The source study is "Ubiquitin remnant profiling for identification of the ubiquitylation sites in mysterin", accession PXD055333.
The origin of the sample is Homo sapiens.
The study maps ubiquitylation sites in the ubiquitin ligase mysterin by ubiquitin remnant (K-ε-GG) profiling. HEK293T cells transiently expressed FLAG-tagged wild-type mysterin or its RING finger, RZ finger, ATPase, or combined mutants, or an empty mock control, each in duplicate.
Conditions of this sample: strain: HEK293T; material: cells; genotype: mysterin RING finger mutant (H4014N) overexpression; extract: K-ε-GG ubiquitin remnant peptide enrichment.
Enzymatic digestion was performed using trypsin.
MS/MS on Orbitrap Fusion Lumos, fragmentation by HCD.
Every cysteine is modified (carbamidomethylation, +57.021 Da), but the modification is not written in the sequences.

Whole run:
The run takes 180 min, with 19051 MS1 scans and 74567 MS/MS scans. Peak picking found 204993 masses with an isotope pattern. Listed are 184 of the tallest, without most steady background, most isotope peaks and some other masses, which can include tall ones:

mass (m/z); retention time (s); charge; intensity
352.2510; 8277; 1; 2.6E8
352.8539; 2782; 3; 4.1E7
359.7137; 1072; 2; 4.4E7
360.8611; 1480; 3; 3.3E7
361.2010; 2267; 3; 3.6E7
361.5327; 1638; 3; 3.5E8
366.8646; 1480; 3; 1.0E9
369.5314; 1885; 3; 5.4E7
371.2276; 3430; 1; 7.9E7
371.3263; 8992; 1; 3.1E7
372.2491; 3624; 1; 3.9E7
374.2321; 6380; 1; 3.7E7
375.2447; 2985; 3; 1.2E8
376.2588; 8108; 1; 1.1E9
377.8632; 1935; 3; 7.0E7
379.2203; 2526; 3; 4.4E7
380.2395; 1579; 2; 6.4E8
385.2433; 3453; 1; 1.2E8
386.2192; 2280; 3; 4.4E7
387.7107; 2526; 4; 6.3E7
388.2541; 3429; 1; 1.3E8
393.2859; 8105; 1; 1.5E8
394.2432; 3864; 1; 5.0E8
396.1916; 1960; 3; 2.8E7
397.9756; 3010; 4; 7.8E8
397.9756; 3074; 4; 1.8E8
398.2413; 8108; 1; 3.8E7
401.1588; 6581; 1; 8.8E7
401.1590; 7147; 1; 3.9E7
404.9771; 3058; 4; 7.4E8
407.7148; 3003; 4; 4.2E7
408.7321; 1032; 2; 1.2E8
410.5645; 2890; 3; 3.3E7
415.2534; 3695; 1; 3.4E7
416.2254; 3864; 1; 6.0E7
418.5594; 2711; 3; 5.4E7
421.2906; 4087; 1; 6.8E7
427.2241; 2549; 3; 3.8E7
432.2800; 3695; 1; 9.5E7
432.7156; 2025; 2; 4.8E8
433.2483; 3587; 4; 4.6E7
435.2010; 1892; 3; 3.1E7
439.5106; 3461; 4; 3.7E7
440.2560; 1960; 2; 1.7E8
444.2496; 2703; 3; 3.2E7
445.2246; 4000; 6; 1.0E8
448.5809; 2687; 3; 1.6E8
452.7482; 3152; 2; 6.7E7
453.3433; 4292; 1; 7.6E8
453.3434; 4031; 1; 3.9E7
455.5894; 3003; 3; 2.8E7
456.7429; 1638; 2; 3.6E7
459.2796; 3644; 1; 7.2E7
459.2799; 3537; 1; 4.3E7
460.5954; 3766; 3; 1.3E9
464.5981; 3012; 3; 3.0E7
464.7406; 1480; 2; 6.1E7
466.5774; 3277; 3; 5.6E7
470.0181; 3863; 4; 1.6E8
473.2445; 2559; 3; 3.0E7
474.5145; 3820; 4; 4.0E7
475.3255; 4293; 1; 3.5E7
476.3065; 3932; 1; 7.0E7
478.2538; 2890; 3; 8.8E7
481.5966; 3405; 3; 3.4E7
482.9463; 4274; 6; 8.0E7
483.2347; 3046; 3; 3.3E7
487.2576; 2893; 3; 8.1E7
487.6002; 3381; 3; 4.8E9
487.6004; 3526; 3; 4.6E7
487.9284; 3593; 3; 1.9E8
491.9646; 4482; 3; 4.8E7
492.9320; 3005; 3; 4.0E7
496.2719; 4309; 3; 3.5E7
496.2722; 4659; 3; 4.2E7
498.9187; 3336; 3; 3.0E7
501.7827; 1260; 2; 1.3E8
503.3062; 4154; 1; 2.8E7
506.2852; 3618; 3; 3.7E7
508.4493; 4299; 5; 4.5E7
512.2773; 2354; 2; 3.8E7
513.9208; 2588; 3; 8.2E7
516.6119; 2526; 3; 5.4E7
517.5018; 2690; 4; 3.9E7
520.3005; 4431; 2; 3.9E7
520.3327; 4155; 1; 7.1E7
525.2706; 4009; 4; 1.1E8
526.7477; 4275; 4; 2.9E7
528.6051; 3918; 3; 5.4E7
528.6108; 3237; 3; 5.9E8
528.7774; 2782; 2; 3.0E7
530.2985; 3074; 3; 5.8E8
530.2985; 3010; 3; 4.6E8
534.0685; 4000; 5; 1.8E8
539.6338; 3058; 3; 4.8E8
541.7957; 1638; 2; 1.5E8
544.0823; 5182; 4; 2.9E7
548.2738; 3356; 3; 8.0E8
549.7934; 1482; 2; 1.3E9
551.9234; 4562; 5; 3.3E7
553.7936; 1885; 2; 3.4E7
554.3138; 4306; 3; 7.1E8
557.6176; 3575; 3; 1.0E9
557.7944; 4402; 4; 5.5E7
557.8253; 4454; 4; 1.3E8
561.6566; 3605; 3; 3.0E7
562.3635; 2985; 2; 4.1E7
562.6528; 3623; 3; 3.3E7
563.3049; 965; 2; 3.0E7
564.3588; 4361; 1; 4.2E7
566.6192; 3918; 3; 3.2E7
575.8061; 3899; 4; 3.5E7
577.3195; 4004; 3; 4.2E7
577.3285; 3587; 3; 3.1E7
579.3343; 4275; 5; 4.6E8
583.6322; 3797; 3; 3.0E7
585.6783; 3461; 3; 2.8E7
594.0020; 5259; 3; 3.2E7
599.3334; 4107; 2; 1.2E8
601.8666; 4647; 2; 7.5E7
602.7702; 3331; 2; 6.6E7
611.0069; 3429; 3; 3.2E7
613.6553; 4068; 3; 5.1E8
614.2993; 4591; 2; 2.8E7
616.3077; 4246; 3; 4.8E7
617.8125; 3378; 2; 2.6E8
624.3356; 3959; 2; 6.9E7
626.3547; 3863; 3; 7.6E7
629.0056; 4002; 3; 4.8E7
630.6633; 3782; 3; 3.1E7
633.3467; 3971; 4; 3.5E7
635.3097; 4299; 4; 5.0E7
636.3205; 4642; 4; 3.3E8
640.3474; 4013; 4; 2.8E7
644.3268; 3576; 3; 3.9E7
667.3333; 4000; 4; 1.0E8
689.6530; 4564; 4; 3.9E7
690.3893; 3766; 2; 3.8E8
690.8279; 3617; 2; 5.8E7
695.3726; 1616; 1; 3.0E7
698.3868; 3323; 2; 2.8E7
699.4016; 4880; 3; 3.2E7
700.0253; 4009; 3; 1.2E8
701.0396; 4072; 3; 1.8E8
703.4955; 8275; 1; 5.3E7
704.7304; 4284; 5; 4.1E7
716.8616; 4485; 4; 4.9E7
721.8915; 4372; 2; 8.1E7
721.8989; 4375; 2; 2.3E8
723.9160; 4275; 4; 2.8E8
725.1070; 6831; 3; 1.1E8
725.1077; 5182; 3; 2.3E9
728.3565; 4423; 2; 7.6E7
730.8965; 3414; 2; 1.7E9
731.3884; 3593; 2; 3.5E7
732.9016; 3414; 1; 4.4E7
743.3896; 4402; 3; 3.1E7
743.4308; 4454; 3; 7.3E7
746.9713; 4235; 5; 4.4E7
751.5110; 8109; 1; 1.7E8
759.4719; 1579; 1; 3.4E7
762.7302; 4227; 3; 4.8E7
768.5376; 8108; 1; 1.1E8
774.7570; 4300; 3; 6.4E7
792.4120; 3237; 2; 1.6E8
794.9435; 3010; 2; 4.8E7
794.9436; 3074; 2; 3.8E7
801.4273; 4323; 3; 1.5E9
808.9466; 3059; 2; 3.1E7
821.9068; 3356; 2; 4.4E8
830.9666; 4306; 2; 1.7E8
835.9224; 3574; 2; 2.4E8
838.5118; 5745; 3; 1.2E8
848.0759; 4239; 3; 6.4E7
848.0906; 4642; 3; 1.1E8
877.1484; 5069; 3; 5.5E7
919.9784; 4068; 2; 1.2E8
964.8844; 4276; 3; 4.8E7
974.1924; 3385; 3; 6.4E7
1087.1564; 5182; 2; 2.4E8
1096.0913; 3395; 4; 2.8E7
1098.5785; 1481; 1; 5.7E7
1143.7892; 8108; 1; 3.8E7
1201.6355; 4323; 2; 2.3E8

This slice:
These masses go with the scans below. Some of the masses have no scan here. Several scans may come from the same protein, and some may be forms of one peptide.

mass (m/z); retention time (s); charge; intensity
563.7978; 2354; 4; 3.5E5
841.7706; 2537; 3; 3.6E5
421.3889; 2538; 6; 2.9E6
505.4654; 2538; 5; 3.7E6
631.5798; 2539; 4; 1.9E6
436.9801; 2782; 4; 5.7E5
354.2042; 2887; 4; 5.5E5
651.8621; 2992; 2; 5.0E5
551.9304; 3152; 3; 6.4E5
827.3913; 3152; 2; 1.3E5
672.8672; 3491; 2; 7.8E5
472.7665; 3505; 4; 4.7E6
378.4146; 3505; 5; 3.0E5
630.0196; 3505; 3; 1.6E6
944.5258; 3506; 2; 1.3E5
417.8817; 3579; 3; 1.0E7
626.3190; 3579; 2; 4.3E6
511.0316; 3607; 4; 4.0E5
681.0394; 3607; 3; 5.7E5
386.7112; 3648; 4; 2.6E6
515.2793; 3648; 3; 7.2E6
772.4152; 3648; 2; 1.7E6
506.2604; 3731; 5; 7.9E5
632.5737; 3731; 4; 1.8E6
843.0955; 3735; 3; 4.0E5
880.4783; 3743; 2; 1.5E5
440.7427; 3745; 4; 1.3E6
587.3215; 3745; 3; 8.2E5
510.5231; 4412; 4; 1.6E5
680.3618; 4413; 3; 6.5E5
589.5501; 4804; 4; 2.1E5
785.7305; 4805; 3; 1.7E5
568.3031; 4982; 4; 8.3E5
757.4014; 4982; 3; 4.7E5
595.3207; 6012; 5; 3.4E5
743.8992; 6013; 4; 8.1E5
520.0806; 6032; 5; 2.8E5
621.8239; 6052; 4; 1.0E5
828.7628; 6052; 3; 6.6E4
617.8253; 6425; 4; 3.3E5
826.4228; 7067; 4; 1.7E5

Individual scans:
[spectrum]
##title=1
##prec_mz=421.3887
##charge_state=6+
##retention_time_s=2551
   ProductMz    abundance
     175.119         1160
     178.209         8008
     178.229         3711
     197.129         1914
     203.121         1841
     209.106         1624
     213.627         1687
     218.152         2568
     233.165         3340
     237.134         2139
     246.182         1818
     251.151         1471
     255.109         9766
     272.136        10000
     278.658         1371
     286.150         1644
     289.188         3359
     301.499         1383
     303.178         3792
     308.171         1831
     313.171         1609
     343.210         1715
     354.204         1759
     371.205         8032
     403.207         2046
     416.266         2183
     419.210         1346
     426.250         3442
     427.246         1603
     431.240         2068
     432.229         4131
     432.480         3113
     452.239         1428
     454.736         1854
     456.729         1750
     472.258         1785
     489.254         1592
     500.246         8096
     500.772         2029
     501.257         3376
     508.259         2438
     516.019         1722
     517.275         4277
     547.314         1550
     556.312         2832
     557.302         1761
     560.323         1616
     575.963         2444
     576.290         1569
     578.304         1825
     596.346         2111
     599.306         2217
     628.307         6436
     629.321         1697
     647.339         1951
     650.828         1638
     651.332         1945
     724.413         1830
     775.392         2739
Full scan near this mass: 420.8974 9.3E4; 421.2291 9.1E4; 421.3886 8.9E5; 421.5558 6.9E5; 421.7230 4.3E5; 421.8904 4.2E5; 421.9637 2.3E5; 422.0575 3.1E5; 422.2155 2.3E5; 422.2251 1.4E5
Assignments: 272.14 [b2], 255.11 [b2-NH3], 500.25 [b4], 371.21 [b3], 628.31 [b5], 426.25 [y4], 289.19 [y3], 556.31 [y10++], 218.15 [y2], 237.13 [internal VH], 431.24 [y8++], 308.17 [internal AVH], 724.41 [y7], 343.21 [a3], 629.32 [b9-H2O++], 213.63 [y4++], 209.11 [internal HA], 251.15 [internal HL]
Call: DRVEQIK[GG]EYHHLHQAVHAAK
Reliability: very high, 99%
Source protein: E3 ubiquitin-protein ligase RNF213 (RNF213, Q63HN8)

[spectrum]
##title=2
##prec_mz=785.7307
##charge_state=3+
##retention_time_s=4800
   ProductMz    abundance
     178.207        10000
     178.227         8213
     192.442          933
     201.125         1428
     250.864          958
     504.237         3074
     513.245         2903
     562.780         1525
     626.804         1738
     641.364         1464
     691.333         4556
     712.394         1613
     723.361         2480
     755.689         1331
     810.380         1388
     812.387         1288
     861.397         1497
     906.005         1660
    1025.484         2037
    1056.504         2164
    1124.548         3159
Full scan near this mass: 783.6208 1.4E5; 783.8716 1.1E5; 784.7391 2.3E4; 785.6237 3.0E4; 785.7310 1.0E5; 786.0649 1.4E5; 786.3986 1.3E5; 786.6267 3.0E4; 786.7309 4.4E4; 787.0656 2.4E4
Assignments: 691.33 [b12++], 1124.55 [b10], 504.24 [b9-H2O++], 513.25 [b9++], 723.36 [b6], 1025.48 [b9], 626.80 [b11++], 562.78 [b10++], 201.13 [internal LS]
Call: ATHYHLSSQVQEMAGK[GG]IDLL
Reliability: high, 90%
Source protein: E3 ubiquitin-protein ligase RNF213 (RNF213, Q63HN8)

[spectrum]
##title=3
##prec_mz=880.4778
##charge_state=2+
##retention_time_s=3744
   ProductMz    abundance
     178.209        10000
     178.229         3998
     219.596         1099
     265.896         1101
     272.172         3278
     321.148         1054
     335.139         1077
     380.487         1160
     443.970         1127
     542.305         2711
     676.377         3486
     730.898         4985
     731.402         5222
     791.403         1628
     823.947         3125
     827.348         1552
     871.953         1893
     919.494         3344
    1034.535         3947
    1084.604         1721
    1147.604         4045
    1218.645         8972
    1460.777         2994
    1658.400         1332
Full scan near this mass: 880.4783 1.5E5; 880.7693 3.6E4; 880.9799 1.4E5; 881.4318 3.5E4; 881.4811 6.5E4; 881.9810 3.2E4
Assignments: 1218.65 [y10], 731.40 [y11++ isotope], 730.90 [y11++], 1147.60 [y9], 1034.54 [y8], 676.38 [y5], 919.49 [y7], 272.17 [y2], 823.95 [y12++], 1460.78 [y11], 542.31 [b3], 871.95 [precursor-NH3++], 791.40 [y6]
Call: LWK[GG]ALDKDQYLPR
Reliability: very high, 99%
Source protein: E3 ubiquitin-protein ligase RNF213 (RNF213, Q63HN8)

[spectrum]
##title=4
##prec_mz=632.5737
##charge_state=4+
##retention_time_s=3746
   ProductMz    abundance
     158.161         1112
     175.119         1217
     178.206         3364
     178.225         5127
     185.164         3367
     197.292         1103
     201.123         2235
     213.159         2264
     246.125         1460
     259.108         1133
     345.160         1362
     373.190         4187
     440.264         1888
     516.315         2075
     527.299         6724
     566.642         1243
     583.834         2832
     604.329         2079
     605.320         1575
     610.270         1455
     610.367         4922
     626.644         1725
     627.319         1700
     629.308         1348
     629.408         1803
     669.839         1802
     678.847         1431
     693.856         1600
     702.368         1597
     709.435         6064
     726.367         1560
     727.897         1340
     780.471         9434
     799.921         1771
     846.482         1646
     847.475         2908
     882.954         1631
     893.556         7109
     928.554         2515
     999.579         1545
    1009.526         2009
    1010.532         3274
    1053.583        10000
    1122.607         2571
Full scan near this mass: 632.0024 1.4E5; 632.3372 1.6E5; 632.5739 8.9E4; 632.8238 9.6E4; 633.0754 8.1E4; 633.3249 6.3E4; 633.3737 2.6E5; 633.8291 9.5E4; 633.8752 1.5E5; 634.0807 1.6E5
Assignments: 928.55 [y7], 516.32 [y4], 629.41 [y5], 693.86 [y11-NH3++], 702.37 [y11++], 999.58 [y8], 610.27 [b5], 175.12 [y1]
Call: ATHYHLSSQVQEM[Oxidation]AGK[GG]IDLLR
Reliability: high, 90%
Source protein: E3 ubiquitin-protein ligase RNF213 (RNF213, Q63HN8)
Likely also present: VLCLAVAVGHVK (2+), giving 213.16 [b2], 373.19 [b3], 440.26 [y4], 610.37 [y6], 709.44 [y7], 780.47 [y8], 893.56 [y9], 1053.58 [y10]

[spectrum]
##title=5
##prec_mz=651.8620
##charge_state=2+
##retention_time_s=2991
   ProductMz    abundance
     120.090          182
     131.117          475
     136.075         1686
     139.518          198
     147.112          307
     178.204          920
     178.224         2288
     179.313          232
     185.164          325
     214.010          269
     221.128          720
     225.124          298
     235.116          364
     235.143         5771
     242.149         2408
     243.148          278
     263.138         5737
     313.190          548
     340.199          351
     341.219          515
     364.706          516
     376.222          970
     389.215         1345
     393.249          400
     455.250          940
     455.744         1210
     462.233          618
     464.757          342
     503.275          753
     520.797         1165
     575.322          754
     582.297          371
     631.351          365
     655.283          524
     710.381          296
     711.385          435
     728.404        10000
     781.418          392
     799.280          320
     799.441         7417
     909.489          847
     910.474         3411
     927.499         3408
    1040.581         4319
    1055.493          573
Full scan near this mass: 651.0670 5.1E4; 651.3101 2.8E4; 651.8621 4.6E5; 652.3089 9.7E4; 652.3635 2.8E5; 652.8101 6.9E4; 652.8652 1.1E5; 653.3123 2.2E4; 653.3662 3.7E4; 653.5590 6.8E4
Assignments: 728.40 [y6], 799.44 [y7], 235.14 [a2], 263.14 [b2], 1040.58 [y9], 910.47 [y8-NH3], 927.50 [y8], 242.15 [internal IQ], 136.08 [Imm-Y], 389.22 [y4], 455.74 [y8-NH3++], 520.80 [y9++], 376.22 [b3], 575.32 [b5], 364.71 [y6++], 341.22 [internal VIQ], 582.30 [internal PK[GG]GGQ], 631.35 [y5], 340.20 [internal PK[GG]], 147.11 [y1]
Call: YVIQAPK[GG]GGQK
Reliability: very high, 98%
Source protein: E3 ubiquitin-protein ligase RNF213 (RNF213, Q63HN8)

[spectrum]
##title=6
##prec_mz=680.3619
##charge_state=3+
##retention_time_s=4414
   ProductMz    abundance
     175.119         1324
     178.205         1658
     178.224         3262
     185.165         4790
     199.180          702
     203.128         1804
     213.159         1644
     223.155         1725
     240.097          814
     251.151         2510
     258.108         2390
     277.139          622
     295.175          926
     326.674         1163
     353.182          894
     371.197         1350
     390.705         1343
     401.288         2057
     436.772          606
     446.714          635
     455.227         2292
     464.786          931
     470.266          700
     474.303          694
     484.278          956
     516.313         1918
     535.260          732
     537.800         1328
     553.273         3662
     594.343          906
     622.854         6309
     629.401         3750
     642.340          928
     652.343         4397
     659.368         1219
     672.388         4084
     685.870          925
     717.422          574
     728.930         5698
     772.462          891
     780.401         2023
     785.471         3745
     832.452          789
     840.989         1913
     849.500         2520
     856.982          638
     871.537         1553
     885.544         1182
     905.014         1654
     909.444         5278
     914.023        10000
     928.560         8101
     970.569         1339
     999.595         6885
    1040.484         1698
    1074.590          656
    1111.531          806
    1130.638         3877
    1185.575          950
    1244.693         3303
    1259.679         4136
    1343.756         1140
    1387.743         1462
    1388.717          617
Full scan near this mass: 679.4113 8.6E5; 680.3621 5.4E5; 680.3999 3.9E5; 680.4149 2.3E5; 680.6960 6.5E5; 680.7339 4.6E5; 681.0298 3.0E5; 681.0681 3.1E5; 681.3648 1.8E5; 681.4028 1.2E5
Compared with scan 4, the neutral mass is about 488.20 Da lighter. Shared peaks include scan 4's y1, y4, y5, y7 and y8.
Assignments: 928.56 [y7], 999.60 [y8], 909.44 [b8], 652.34 [b6], 1259.68 [y10], 1130.64 [y9], 629.40 [y5], 553.27 [b5], 251.15 [b2], 258.11 [internal QE], 455.23 [b8++], 401.29 [y3], 780.40 [b7], 516.31 [y4], 223.16 [a2], 1040.48 [b9], 871.54 [y6], 1387.74 [y11], 390.71 [b7++], 175.12 [y1], 326.67 [b6++], 464.79 [y7++], 240.10 [internal QE-H2O], 1111.53 [b10], 535.26 [b5-H2O], 446.71 [b8-NH3++], 277.14 [b5++]
Call: HLSSQVQEMAGK[GG]IDLLR
Reliability: very high, 99%
Source protein: E3 ubiquitin-protein ligase RNF213 (RNF213, Q63HN8)

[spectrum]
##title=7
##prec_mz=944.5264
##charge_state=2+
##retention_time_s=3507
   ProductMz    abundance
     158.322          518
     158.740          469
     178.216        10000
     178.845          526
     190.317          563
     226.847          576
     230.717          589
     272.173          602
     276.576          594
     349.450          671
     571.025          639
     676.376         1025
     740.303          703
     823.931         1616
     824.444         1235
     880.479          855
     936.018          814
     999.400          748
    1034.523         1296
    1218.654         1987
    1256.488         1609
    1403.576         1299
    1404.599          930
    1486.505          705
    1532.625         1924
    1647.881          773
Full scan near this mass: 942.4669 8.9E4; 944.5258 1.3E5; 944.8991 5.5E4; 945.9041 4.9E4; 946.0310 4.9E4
Compared with scan 3, the neutral mass is about 128.10 Da heavier. The peaks in common include that scan's y2, y5, y8, y10 and y12++.
Assignments: 1218.65 [y10], 823.93 [y12++], 1034.52 [y8], 676.38 [y5], 880.48 [y13++], 936.02 [precursor-NH3++], 272.17 [y2]
Call: KLWK[GG]ALDKDQYLPR
Reliability: high, 90%
Source protein: E3 ubiquitin-protein ligase RNF213 (RNF213, Q63HN8)

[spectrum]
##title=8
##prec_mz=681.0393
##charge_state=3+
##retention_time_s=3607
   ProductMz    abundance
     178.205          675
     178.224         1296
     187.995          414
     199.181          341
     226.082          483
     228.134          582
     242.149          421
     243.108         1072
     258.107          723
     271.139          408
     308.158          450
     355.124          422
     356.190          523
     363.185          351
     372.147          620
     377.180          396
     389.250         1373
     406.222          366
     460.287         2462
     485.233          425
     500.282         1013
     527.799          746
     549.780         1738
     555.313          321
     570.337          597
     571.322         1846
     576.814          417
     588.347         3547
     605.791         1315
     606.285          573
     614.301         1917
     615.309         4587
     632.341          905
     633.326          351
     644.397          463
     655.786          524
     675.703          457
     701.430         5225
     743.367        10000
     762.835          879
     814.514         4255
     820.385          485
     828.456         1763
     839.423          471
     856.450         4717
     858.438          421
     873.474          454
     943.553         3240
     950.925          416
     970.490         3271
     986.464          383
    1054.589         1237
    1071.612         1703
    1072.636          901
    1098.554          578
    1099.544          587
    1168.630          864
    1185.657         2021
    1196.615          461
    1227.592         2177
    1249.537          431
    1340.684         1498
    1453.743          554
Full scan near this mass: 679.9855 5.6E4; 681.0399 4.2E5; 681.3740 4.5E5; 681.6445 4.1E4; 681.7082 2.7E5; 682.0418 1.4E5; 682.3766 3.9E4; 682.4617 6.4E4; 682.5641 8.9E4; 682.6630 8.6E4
Assignments: 743.37 [b6], 701.43 [y5], 856.45 [b7], 615.31 [b5], 814.51 [y6], 588.35 [y4], 970.49 [b8], 943.55 [y7], 460.29 [y3], 1227.59 [b10], 1185.66 [y9], 614.30 [b10++], 571.32 [y4-NH3], 828.46 [a7], 549.78 [b9++], 1071.61 [y8], 1340.68 [b11], 389.25 [y2], 605.79 [b10-NH3++], 1054.59 [y8-NH3], 243.11 [internal NQ], 500.28 [b4], 1168.63 [y9-NH3], 527.80 [y8-NH3++], 258.11 [internal QE], 570.34 [y4-H2O], 228.13 [internal IN], 1098.55 [b9], 356.19 [internal QIN], 839.42 [b7-NH3], 308.16 [b5++], 485.23 [internal INQE], 242.15 [internal QI], 363.19 [b6-H2O++]
Call: RETLDQINQELIQAK[GG]K
Reliability: high, 85%
Close rivals: RETLDQINQELIQAKK[GG] (very low, 10%)
These differ only in where the modification sits.
Source protein: E3 ubiquitin-protein ligase RNF213 (RNF213, Q63HN8)

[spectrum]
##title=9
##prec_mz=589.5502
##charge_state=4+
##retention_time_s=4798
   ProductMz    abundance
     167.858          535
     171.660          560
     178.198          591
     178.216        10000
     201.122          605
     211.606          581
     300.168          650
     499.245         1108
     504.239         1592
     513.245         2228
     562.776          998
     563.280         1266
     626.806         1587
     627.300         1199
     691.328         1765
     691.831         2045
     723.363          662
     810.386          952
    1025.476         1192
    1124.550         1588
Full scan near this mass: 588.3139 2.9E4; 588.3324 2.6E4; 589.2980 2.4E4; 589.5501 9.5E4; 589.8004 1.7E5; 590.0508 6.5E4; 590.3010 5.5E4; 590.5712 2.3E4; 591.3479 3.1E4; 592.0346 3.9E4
Same neutral mass as scan 2, at another charge and at about the same time. Recurring here: that scan's b6, b9, b9++, b10, b10++, b11++ and b12++.
Assignments: 513.25 [b9++], 691.83 [b12++ isotope], 691.33 [b12++], 504.24 [b9-H2O++], 1124.55 [b10], 626.81 [b11++], 563.28 [b10++ isotope], 1025.48 [b9], 562.78 [b10++], 810.39 [b7], 723.36 [b6]
Call: ATHYHLSSQVQEMAGK[GG]IDLL
Reliability: moderate, 80%
Source protein: E3 ubiquitin-protein ligase RNF213 (RNF213, Q63HN8), if the peptide is right

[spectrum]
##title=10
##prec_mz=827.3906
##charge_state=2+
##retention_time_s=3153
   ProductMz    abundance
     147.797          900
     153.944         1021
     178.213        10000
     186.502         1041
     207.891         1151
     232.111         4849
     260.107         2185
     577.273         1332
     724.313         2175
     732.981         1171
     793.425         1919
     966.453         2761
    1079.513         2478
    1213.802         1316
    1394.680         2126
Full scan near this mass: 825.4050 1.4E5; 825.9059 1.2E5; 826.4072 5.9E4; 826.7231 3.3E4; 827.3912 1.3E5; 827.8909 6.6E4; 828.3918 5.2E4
Assignments: 232.11 [a2], 966.45 [y7], 260.11 [b2], 724.31 [y6], 1394.68 [y11], 577.27 [y5]
Call: CVDSLLK[GG]M[Oxidation]CGNVK
Reliability: high, 90%
Source protein: E3 ubiquitin-protein ligase RNF213 (RNF213, Q63HN8)

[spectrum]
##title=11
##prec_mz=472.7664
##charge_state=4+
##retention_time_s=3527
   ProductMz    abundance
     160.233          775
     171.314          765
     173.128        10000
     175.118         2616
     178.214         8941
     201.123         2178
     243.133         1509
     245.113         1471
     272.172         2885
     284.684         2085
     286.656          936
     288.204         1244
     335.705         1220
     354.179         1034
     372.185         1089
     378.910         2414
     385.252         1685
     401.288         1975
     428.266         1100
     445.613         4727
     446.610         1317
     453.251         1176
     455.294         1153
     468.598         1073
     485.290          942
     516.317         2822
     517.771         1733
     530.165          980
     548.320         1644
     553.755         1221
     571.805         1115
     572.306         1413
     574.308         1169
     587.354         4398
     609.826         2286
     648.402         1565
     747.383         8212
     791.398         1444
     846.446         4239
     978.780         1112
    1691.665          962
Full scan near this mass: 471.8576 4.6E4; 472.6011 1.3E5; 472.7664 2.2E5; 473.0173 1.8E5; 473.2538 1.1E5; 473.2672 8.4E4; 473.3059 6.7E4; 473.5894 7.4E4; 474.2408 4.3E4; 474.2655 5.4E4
Assignments: 272.17 [y2], 175.12 [y1], 609.83 [y10++], 517.77 [y8++], 385.25 [y3], 548.32 [y4], 791.40 [y6], 335.71 [b4++], 574.31 [y9++], 428.27 [b3]
Call: KLWK[GG]ALDKDQYLPR
Reliability: high, 85%
Close rivals: K[GG]LWKALDKDQYLPR (very low, 15%)
These differ only in where the modification sits.
Source protein: E3 ubiquitin-protein ligase RNF213 (RNF213, Q63HN8)

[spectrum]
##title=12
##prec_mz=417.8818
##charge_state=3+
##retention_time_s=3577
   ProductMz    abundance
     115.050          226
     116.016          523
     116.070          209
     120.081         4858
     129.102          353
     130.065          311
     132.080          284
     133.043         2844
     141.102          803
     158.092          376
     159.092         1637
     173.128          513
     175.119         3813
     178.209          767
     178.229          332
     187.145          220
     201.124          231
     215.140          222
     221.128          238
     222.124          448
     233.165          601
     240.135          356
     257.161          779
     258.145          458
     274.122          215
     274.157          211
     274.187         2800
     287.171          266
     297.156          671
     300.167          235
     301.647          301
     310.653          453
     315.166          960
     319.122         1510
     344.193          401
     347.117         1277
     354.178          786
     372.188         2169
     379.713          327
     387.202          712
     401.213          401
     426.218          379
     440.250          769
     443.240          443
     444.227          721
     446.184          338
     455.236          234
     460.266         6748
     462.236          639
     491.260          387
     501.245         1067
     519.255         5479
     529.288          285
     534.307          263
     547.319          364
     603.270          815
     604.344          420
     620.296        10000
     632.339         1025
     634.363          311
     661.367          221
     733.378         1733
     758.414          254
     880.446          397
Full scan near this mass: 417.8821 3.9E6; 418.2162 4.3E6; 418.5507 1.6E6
Assignments: 620.30 [y4], 460.27 [y3], 519.26 [b3], 120.08 [Imm-F], 175.12 [y1], 133.04 [Imm-C(cam)], 274.19 [y2], 372.19 [b2], 733.38 [y5], 159.09 [Imm-W], 319.12 [internal CW-CO], 347.12 [internal CW], 501.25 [b3-H2O], 632.34 [b4], 603.27 [y4-NH3], 354.18 [b2-H2O], 257.16 [y2-NH3], 310.65 [y4++], 222.12 [y3-NH3++], 443.24 [y3-NH3], 604.34 [a4], 344.19 [a2], 880.45 [y6], 491.26 [a3], 158.09 [y1-NH3], 446.18 [internal CWV], 274.12 [internal IC]
Call: K[GG]EFICWVR
Reliability: very high, 99%
Source protein: E3 ubiquitin-protein ligase RNF213 (RNF213, Q63HN8)

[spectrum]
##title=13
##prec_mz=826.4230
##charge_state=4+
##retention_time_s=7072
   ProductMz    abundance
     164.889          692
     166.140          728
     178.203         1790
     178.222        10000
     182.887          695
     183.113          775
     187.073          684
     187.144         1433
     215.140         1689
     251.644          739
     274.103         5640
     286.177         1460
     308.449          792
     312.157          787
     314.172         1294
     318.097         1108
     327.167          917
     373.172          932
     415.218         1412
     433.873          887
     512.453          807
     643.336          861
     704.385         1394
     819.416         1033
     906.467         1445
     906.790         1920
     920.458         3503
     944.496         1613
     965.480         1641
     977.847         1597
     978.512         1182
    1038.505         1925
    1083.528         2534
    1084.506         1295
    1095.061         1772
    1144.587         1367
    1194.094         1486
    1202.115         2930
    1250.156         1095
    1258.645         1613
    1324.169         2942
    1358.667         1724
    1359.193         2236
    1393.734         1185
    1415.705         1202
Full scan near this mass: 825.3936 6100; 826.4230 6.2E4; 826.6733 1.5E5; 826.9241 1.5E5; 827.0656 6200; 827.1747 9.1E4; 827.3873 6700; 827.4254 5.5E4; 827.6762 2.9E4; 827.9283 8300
Assignments: 274.10 [b3], 920.46 [y8], 1202.12 [y19++], 1083.53 [y9], 1038.51 [y16++], 1095.06 [y17++], 1358.67 [y22++], 1258.65 [y20++], 286.18 [internal TLA], 415.22 [internal TLAE], 704.39 [y6], 1144.59 [y18++], 314.17 [internal LAE], 1250.16 [y20-NH3++], 819.42 [y7], 373.17 [b4]
Call: SGEVTLAEIDVIFKDFVNK[GG]YTDLDSELK
Reliability: moderate, 75%
Close rivals: SGEVTLAEIDVIFK[GG]DFVNKYTDLDSELK (very low, 15%)
These differ only in where the modification sits.
Source protein: E3 ubiquitin-protein ligase RNF213 (RNF213, Q63HN8)

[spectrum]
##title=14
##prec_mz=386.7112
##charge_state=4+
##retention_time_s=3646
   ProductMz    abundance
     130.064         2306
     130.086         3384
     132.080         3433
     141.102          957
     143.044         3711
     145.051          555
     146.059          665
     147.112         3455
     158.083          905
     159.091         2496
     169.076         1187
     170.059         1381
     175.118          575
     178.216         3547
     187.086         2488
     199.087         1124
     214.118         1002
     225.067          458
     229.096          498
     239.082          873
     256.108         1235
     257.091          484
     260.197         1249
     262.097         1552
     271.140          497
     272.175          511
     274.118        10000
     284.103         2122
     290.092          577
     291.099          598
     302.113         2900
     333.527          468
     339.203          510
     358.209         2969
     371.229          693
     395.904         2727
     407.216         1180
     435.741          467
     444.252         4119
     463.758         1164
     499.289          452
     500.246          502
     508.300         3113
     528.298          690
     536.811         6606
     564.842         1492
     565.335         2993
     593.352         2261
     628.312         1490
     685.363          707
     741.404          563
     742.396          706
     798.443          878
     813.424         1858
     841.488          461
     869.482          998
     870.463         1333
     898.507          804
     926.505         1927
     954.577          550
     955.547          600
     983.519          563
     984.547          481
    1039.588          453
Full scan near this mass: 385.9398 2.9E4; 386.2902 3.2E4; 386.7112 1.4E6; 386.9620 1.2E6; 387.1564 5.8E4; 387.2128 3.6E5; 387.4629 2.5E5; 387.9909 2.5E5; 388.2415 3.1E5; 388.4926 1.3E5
Assignments: 274.12 [a2], 444.25 [y7++], 147.11 [y1], 130.09 [y1-NH3], 302.11 [b2], 159.09 [Imm-W], 284.10 [b2-H2O], 870.46 [y7-NH3], 260.20 [y2], 869.48 [y7-H2O], 371.23 [y3-NH3], 500.25 [internal DRVE], 435.74 [y7-NH3++], 499.29 [y4-H2O]
Call: DWIK[GG]DRVEQIK
Reliability: high, 90%
Source protein: E3 ubiquitin-protein ligase RNF213 (RNF213, Q63HN8)

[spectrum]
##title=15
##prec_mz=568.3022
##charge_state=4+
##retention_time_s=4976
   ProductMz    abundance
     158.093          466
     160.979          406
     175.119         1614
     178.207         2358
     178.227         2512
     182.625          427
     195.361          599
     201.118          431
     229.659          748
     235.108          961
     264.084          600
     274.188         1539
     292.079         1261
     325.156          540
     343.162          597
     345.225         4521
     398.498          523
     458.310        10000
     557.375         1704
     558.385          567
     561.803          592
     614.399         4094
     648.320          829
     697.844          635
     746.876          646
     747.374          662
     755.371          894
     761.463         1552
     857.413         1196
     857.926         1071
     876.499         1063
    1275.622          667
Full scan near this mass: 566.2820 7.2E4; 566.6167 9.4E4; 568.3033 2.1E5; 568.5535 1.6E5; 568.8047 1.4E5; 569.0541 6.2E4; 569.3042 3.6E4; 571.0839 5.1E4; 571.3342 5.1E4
Assignments: 458.31 [y4], 345.23 [y3], 614.40 [y6], 557.38 [y5], 175.12 [y1], 761.46 [y7], 274.19 [y2], 292.08 [b2], 857.41 [b14++], 876.50 [y8], 755.37 [b12++], 648.32 [b10++], 229.66 [y4++], 264.08 [a2], 343.16 [internal QVD], 158.09 [y1-NH3]
Call: MCGNVK[GG]HLIQVDFGVLAVR
Reliability: very high, 99%
Source protein: E3 ubiquitin-protein ligase RNF213 (RNF213, Q63HN8)

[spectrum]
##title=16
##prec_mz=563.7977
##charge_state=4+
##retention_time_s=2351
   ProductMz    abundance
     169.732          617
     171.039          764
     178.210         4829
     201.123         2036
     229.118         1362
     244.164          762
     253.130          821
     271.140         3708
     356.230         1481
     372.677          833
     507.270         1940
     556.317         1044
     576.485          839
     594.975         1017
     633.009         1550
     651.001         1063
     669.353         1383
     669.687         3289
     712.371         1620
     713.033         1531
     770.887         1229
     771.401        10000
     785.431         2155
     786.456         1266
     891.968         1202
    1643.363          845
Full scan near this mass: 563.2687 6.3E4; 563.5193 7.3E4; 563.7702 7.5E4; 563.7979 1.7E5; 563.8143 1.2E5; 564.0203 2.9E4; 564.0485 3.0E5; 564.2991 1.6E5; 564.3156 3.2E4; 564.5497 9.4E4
Assignments: 201.12 [a2], 229.12 [b2], 770.89 [y13++], 891.97 [y14++], 556.32 [y10++], 594.98 [y14+++]
Call: VEQIK[GG]EYHHLHQAVHAAK
Reliability: low, 60%
Source protein: E3 ubiquitin-protein ligase RNF213 (RNF213, Q63HN8), if the peptide is right

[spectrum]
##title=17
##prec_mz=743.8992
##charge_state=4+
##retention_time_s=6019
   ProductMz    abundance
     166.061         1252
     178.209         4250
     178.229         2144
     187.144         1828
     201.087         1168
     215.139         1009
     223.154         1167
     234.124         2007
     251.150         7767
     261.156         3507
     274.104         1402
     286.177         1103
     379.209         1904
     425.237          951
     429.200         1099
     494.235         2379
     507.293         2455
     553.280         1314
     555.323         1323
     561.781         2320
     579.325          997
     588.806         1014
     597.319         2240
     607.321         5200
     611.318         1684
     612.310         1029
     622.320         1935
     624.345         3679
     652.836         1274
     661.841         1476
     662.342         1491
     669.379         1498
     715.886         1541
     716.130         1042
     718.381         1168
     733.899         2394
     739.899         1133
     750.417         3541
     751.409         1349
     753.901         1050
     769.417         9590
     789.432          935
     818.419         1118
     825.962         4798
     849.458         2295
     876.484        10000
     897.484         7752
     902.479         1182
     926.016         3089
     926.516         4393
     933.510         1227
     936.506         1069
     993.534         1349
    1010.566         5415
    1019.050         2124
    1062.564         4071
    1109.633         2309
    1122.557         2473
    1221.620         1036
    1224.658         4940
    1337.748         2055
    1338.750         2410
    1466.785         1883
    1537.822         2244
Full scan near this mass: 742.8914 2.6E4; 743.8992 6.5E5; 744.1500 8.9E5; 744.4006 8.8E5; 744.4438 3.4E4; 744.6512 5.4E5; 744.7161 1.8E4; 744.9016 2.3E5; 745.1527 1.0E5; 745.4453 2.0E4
Assignments: 876.48 [y15++], 769.42 [y13++], 251.15 [b2], 897.48 [y7], 1010.57 [y8], 607.32 [b5], 1224.66 [y10], 825.96 [y14++], 926.52 [y16++ isotope], 1062.56 [y19++], 750.42 [y6], 261.16 [y2], 926.02 [y16++], 1122.56 [b9], 507.29 [y4], 1338.75 [y11 isotope], 733.90 [y12++], 494.24 [b4], 561.78 [b9++], 1109.63 [y9], 849.46 [b6], 1537.82 [y13], 1019.05 [y18++], 1337.75 [y11], 622.32 [y5], 379.21 [b3], 1466.79 [y12], 187.14 [internal TL-CO], 611.32 [b10++], 669.38 [y11++], 662.34 [b11++ isotope], 661.84 [b11++], 274.10 [internal SGE], 993.53 [y8-NH3], 555.32 [y9++], 652.84 [b11-H2O++], 201.09 [internal AE], 718.38 [b12++], 223.15 [a2], 818.42 [b14++], 286.18 [internal TLA], 429.20 [internal AEID], 753.90 [b13++], 1221.62 [b10], 215.14 [internal TL], 579.33 [a5], 425.24 [b6++], 789.43 [y20+++]
Call: LHQDLK[GG]SGEVTLAEIDVIFKDFVNK
Reliability: very high, 99%
Source protein: E3 ubiquitin-protein ligase RNF213 (RNF213, Q63HN8)

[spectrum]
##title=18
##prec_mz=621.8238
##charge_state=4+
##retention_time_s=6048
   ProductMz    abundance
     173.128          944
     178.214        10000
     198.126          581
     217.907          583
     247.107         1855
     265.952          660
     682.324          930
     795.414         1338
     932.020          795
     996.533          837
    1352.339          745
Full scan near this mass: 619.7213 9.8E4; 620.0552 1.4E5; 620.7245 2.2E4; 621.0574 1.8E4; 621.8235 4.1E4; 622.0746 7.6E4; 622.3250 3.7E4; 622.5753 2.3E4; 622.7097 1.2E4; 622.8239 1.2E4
Assignments: 795.41 [y7], 682.32 [y6], 996.53 [y16++], 932.02 [y15++]
Call: EYSLEEVKELLNK[GG]LM[Oxidation]LMSGK
Reliability: very low, 25%
Close rivals: EYSLEEVK[GG]ELLNKLMLM[Oxidation]SGK (very low, 25%); EYSLEEVK[GG]ELLNKLM[Oxidation]LMSGK (very low, 10%)
These differ only in where the modification sits.
Source protein: E3 ubiquitin-protein ligase RNF213 (RNF213, Q63HN8), if the peptide is right

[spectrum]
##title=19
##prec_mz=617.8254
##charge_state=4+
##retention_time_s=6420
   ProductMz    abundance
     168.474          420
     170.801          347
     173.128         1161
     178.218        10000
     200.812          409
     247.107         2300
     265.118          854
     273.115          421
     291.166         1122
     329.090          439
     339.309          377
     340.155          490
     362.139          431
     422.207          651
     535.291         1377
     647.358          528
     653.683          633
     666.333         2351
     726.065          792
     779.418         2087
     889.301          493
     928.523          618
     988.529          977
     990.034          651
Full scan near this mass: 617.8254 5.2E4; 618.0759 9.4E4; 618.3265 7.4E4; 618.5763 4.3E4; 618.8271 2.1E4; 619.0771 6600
Assignments: 666.33 [y6], 779.42 [y7], 535.29 [y5], 291.17 [y3], 988.53 [y16++], 265.12 [a2], 726.07 [y18+++], 422.21 [y4], 362.14 [b3-H2O]
Call: EYSLEEVKELLNK[GG]LMLMSGK
Reliability: moderate, 65%
Close rivals: EYSLEEVK[GG]ELLNKLMLMSGK (very low, 25%)
These differ only in where the modification sits.
Source protein: E3 ubiquitin-protein ligase RNF213 (RNF213, Q63HN8)

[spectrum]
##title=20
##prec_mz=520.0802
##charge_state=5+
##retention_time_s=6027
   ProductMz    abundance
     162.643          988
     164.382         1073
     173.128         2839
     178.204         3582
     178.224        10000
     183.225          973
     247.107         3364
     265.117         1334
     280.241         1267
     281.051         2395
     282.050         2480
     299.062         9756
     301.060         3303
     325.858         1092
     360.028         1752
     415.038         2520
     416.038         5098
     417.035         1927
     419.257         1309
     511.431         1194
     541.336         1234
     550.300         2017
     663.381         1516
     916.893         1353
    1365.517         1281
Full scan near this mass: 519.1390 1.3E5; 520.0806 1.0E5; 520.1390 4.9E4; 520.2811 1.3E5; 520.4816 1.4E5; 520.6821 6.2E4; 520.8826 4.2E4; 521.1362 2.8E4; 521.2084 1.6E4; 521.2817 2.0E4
Assignments: 550.30 [y5], 663.38 [y6], 265.12 [a2], 419.26 [y4]
Call: EYSLEEVK[GG]ELLNKLMLMSGKK
Reliability: very low, 35%
Close rivals: EYSLEEVKELLNK[GG]LMLMSGKK (very low, 20%)
These differ only in where the modification sits.
Source protein: E3 ubiquitin-protein ligase RNF213 (RNF213, Q63HN8), if the peptide is right

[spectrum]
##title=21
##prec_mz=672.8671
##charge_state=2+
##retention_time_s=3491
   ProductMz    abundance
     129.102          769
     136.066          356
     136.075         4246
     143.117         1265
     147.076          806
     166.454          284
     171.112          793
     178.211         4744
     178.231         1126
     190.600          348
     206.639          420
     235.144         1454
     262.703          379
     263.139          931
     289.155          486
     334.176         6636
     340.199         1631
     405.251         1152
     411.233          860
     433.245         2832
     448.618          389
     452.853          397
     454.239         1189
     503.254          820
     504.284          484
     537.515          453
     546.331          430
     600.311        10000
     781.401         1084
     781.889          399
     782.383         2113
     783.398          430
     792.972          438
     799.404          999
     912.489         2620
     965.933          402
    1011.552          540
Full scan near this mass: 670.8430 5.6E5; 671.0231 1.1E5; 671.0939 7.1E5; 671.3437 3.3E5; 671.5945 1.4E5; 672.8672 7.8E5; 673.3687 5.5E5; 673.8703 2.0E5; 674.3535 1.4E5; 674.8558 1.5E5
Assignments: 600.31 [y5], 334.18 [b3], 136.08 [Imm-Y], 433.25 [b4], 912.49 [y8], 782.38 [y7-NH3], 340.20 [internal PK[GG]], 235.14 [internal YV-CO], 143.12 [a2], 454.24 [internal PK[GG]GG], 405.25 [a4], 799.40 [y7], 263.14 [internal YV], 411.23 [internal APK[GG]], 503.25 [y4], 147.08 [y1], 171.11 [b2], 1011.55 [y9], 504.28 [internal YVIQ], 546.33 [b5]
Call: GIYVIQAPK[GG]GGQ
Reliability: very high, 99%
Source protein: E3 ubiquitin-protein ligase RNF213 (RNF213, Q63HN8)

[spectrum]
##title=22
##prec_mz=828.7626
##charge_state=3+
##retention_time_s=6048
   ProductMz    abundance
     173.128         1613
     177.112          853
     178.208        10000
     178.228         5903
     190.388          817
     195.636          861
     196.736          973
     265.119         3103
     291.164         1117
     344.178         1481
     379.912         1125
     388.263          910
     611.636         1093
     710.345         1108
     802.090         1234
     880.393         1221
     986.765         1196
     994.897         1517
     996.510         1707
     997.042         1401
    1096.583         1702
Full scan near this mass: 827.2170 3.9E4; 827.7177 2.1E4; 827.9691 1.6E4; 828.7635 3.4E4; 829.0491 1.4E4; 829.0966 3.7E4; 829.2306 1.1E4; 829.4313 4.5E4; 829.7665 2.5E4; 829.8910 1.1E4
Assignments: 265.12 [a2], 996.51 [y16++], 1096.58 [y18++], 291.16 [y3]
Call: EYSLEEVK[GG]ELLNKLM[Oxidation]LMSGK
Reliability: very low, 20%
Close rivals: EYSLEEVKELLNK[GG]LM[Oxidation]LMSGK (very low, 20%); EYSLEEVK[GG]ELLNKLMLM[Oxidation]SGK (very low, 15%)
These differ only in where the modification sits.
Source protein: E3 ubiquitin-protein ligase RNF213 (RNF213, Q63HN8), if the peptide is right

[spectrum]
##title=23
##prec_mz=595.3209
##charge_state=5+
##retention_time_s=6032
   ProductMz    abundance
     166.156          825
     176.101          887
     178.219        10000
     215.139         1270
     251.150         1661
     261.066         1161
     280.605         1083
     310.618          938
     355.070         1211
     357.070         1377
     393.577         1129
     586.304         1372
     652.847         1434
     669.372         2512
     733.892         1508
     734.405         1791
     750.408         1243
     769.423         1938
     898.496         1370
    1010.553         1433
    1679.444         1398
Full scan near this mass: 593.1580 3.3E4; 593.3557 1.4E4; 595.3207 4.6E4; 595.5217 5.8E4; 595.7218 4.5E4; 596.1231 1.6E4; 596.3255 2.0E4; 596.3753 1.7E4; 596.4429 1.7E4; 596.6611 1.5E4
Same neutral mass as scan 17, in a different charge state and at about the same time. Recurring here: that scan's b2, y6, y8, y11++, y12++ and y13++.
Assignments: 669.37 [y11++], 769.42 [y13++], 251.15 [b2], 733.89 [y12++], 1010.55 [y8], 750.41 [y6]
Call: LHQDLK[GG]SGEVTLAEIDVIFKDFVNK
Reliability: high, 90%
Source protein: E3 ubiquitin-protein ligase RNF213 (RNF213, Q63HN8)

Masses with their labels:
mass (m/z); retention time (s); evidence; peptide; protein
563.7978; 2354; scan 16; VEQIK[GG]EYHHLHQAVHAAK (uncertain); RNF213, if the peptide is right
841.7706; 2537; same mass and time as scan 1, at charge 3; DRVEQIK[GG]EYHHLHQAVHAAK; RNF213
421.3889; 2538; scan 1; DRVEQIK[GG]EYHHLHQAVHAAK; RNF213
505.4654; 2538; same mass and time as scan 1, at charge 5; DRVEQIK[GG]EYHHLHQAVHAAK; RNF213
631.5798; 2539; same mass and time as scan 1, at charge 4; DRVEQIK[GG]EYHHLHQAVHAAK; RNF213
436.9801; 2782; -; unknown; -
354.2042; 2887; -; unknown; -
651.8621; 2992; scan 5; YVIQAPK[GG]GGQK; RNF213
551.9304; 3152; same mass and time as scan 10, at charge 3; CVDSLLK[GG]M[Oxidation]CGNVK; RNF213
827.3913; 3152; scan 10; CVDSLLK[GG]M[Oxidation]CGNVK; RNF213
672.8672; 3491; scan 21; GIYVIQAPK[GG]GGQ; RNF213
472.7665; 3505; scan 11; KLWK[GG]ALDKDQYLPR (site uncertain); RNF213
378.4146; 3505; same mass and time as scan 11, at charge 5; KLWK[GG]ALDKDQYLPR (site uncertain); RNF213
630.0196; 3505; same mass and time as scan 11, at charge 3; KLWK[GG]ALDKDQYLPR (site uncertain); RNF213
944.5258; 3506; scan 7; KLWK[GG]ALDKDQYLPR; RNF213
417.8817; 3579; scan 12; K[GG]EFICWVR; RNF213
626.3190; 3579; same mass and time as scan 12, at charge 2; K[GG]EFICWVR; RNF213
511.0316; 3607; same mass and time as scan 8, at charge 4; RETLDQINQELIQAK[GG]K (site uncertain); RNF213
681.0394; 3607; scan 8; RETLDQINQELIQAK[GG]K (site uncertain); RNF213
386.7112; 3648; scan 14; DWIK[GG]DRVEQIK; RNF213
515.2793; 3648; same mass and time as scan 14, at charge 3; DWIK[GG]DRVEQIK; RNF213
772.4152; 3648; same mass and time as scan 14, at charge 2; DWIK[GG]DRVEQIK; RNF213
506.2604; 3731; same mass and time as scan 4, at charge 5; ATHYHLSSQVQEM[Oxidation]AGK[GG]IDLLR; RNF213
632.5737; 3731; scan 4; ATHYHLSSQVQEM[Oxidation]AGK[GG]IDLLR; RNF213
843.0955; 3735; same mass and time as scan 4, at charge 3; ATHYHLSSQVQEM[Oxidation]AGK[GG]IDLLR; RNF213
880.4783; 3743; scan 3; LWK[GG]ALDKDQYLPR; RNF213
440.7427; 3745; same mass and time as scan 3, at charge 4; LWK[GG]ALDKDQYLPR; RNF213
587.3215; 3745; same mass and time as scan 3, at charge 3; LWK[GG]ALDKDQYLPR; RNF213
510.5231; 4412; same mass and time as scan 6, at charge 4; HLSSQVQEMAGK[GG]IDLLR; RNF213
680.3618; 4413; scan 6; HLSSQVQEMAGK[GG]IDLLR; RNF213
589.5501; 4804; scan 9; ATHYHLSSQVQEMAGK[GG]IDLL (uncertain); RNF213, if the peptide is right
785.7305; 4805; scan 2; ATHYHLSSQVQEMAGK[GG]IDLL; RNF213
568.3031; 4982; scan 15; MCGNVK[GG]HLIQVDFGVLAVR; RNF213
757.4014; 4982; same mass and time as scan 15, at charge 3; MCGNVK[GG]HLIQVDFGVLAVR; RNF213
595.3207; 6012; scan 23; LHQDLK[GG]SGEVTLAEIDVIFKDFVNK; RNF213
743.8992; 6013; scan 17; LHQDLK[GG]SGEVTLAEIDVIFKDFVNK; RNF213
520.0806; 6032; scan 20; EYSLEEVK[GG]ELLNKLMLMSGKK (only a guess); RNF213, if the peptide is right
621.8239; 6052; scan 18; EYSLEEVKELLNK[GG]LM[Oxidation]LMSGK (only a guess); RNF213, if the peptide is right
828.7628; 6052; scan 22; EYSLEEVK[GG]ELLNKLM[Oxidation]LMSGK (only a guess); RNF213, if the peptide is right
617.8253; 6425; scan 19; EYSLEEVKELLNK[GG]LMLMSGK (site uncertain); RNF213
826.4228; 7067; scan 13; SGEVTLAEIDVIFKDFVNK[GG]YTDLDSELK (site uncertain); RNF213

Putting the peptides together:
- Scans 1, 2, 3, 4, 5, 6, 7, 8, 10, 11, 12, 13, 14, 15, 17, 19, 21 and 23: 16 peptides of E3 ubiquitin-protein ligase RNF213 (RNF213, Q63HN8). These scans cover residues 1156-1181, 1208-1228, 1289-1322, 1334-1357, 1390-1405, 1425-1432, 1494-1507, 1544-1556 and 1579-1598 of its 5207 residues. Scans 9, 16, 18, 20 and 22 may belong here too.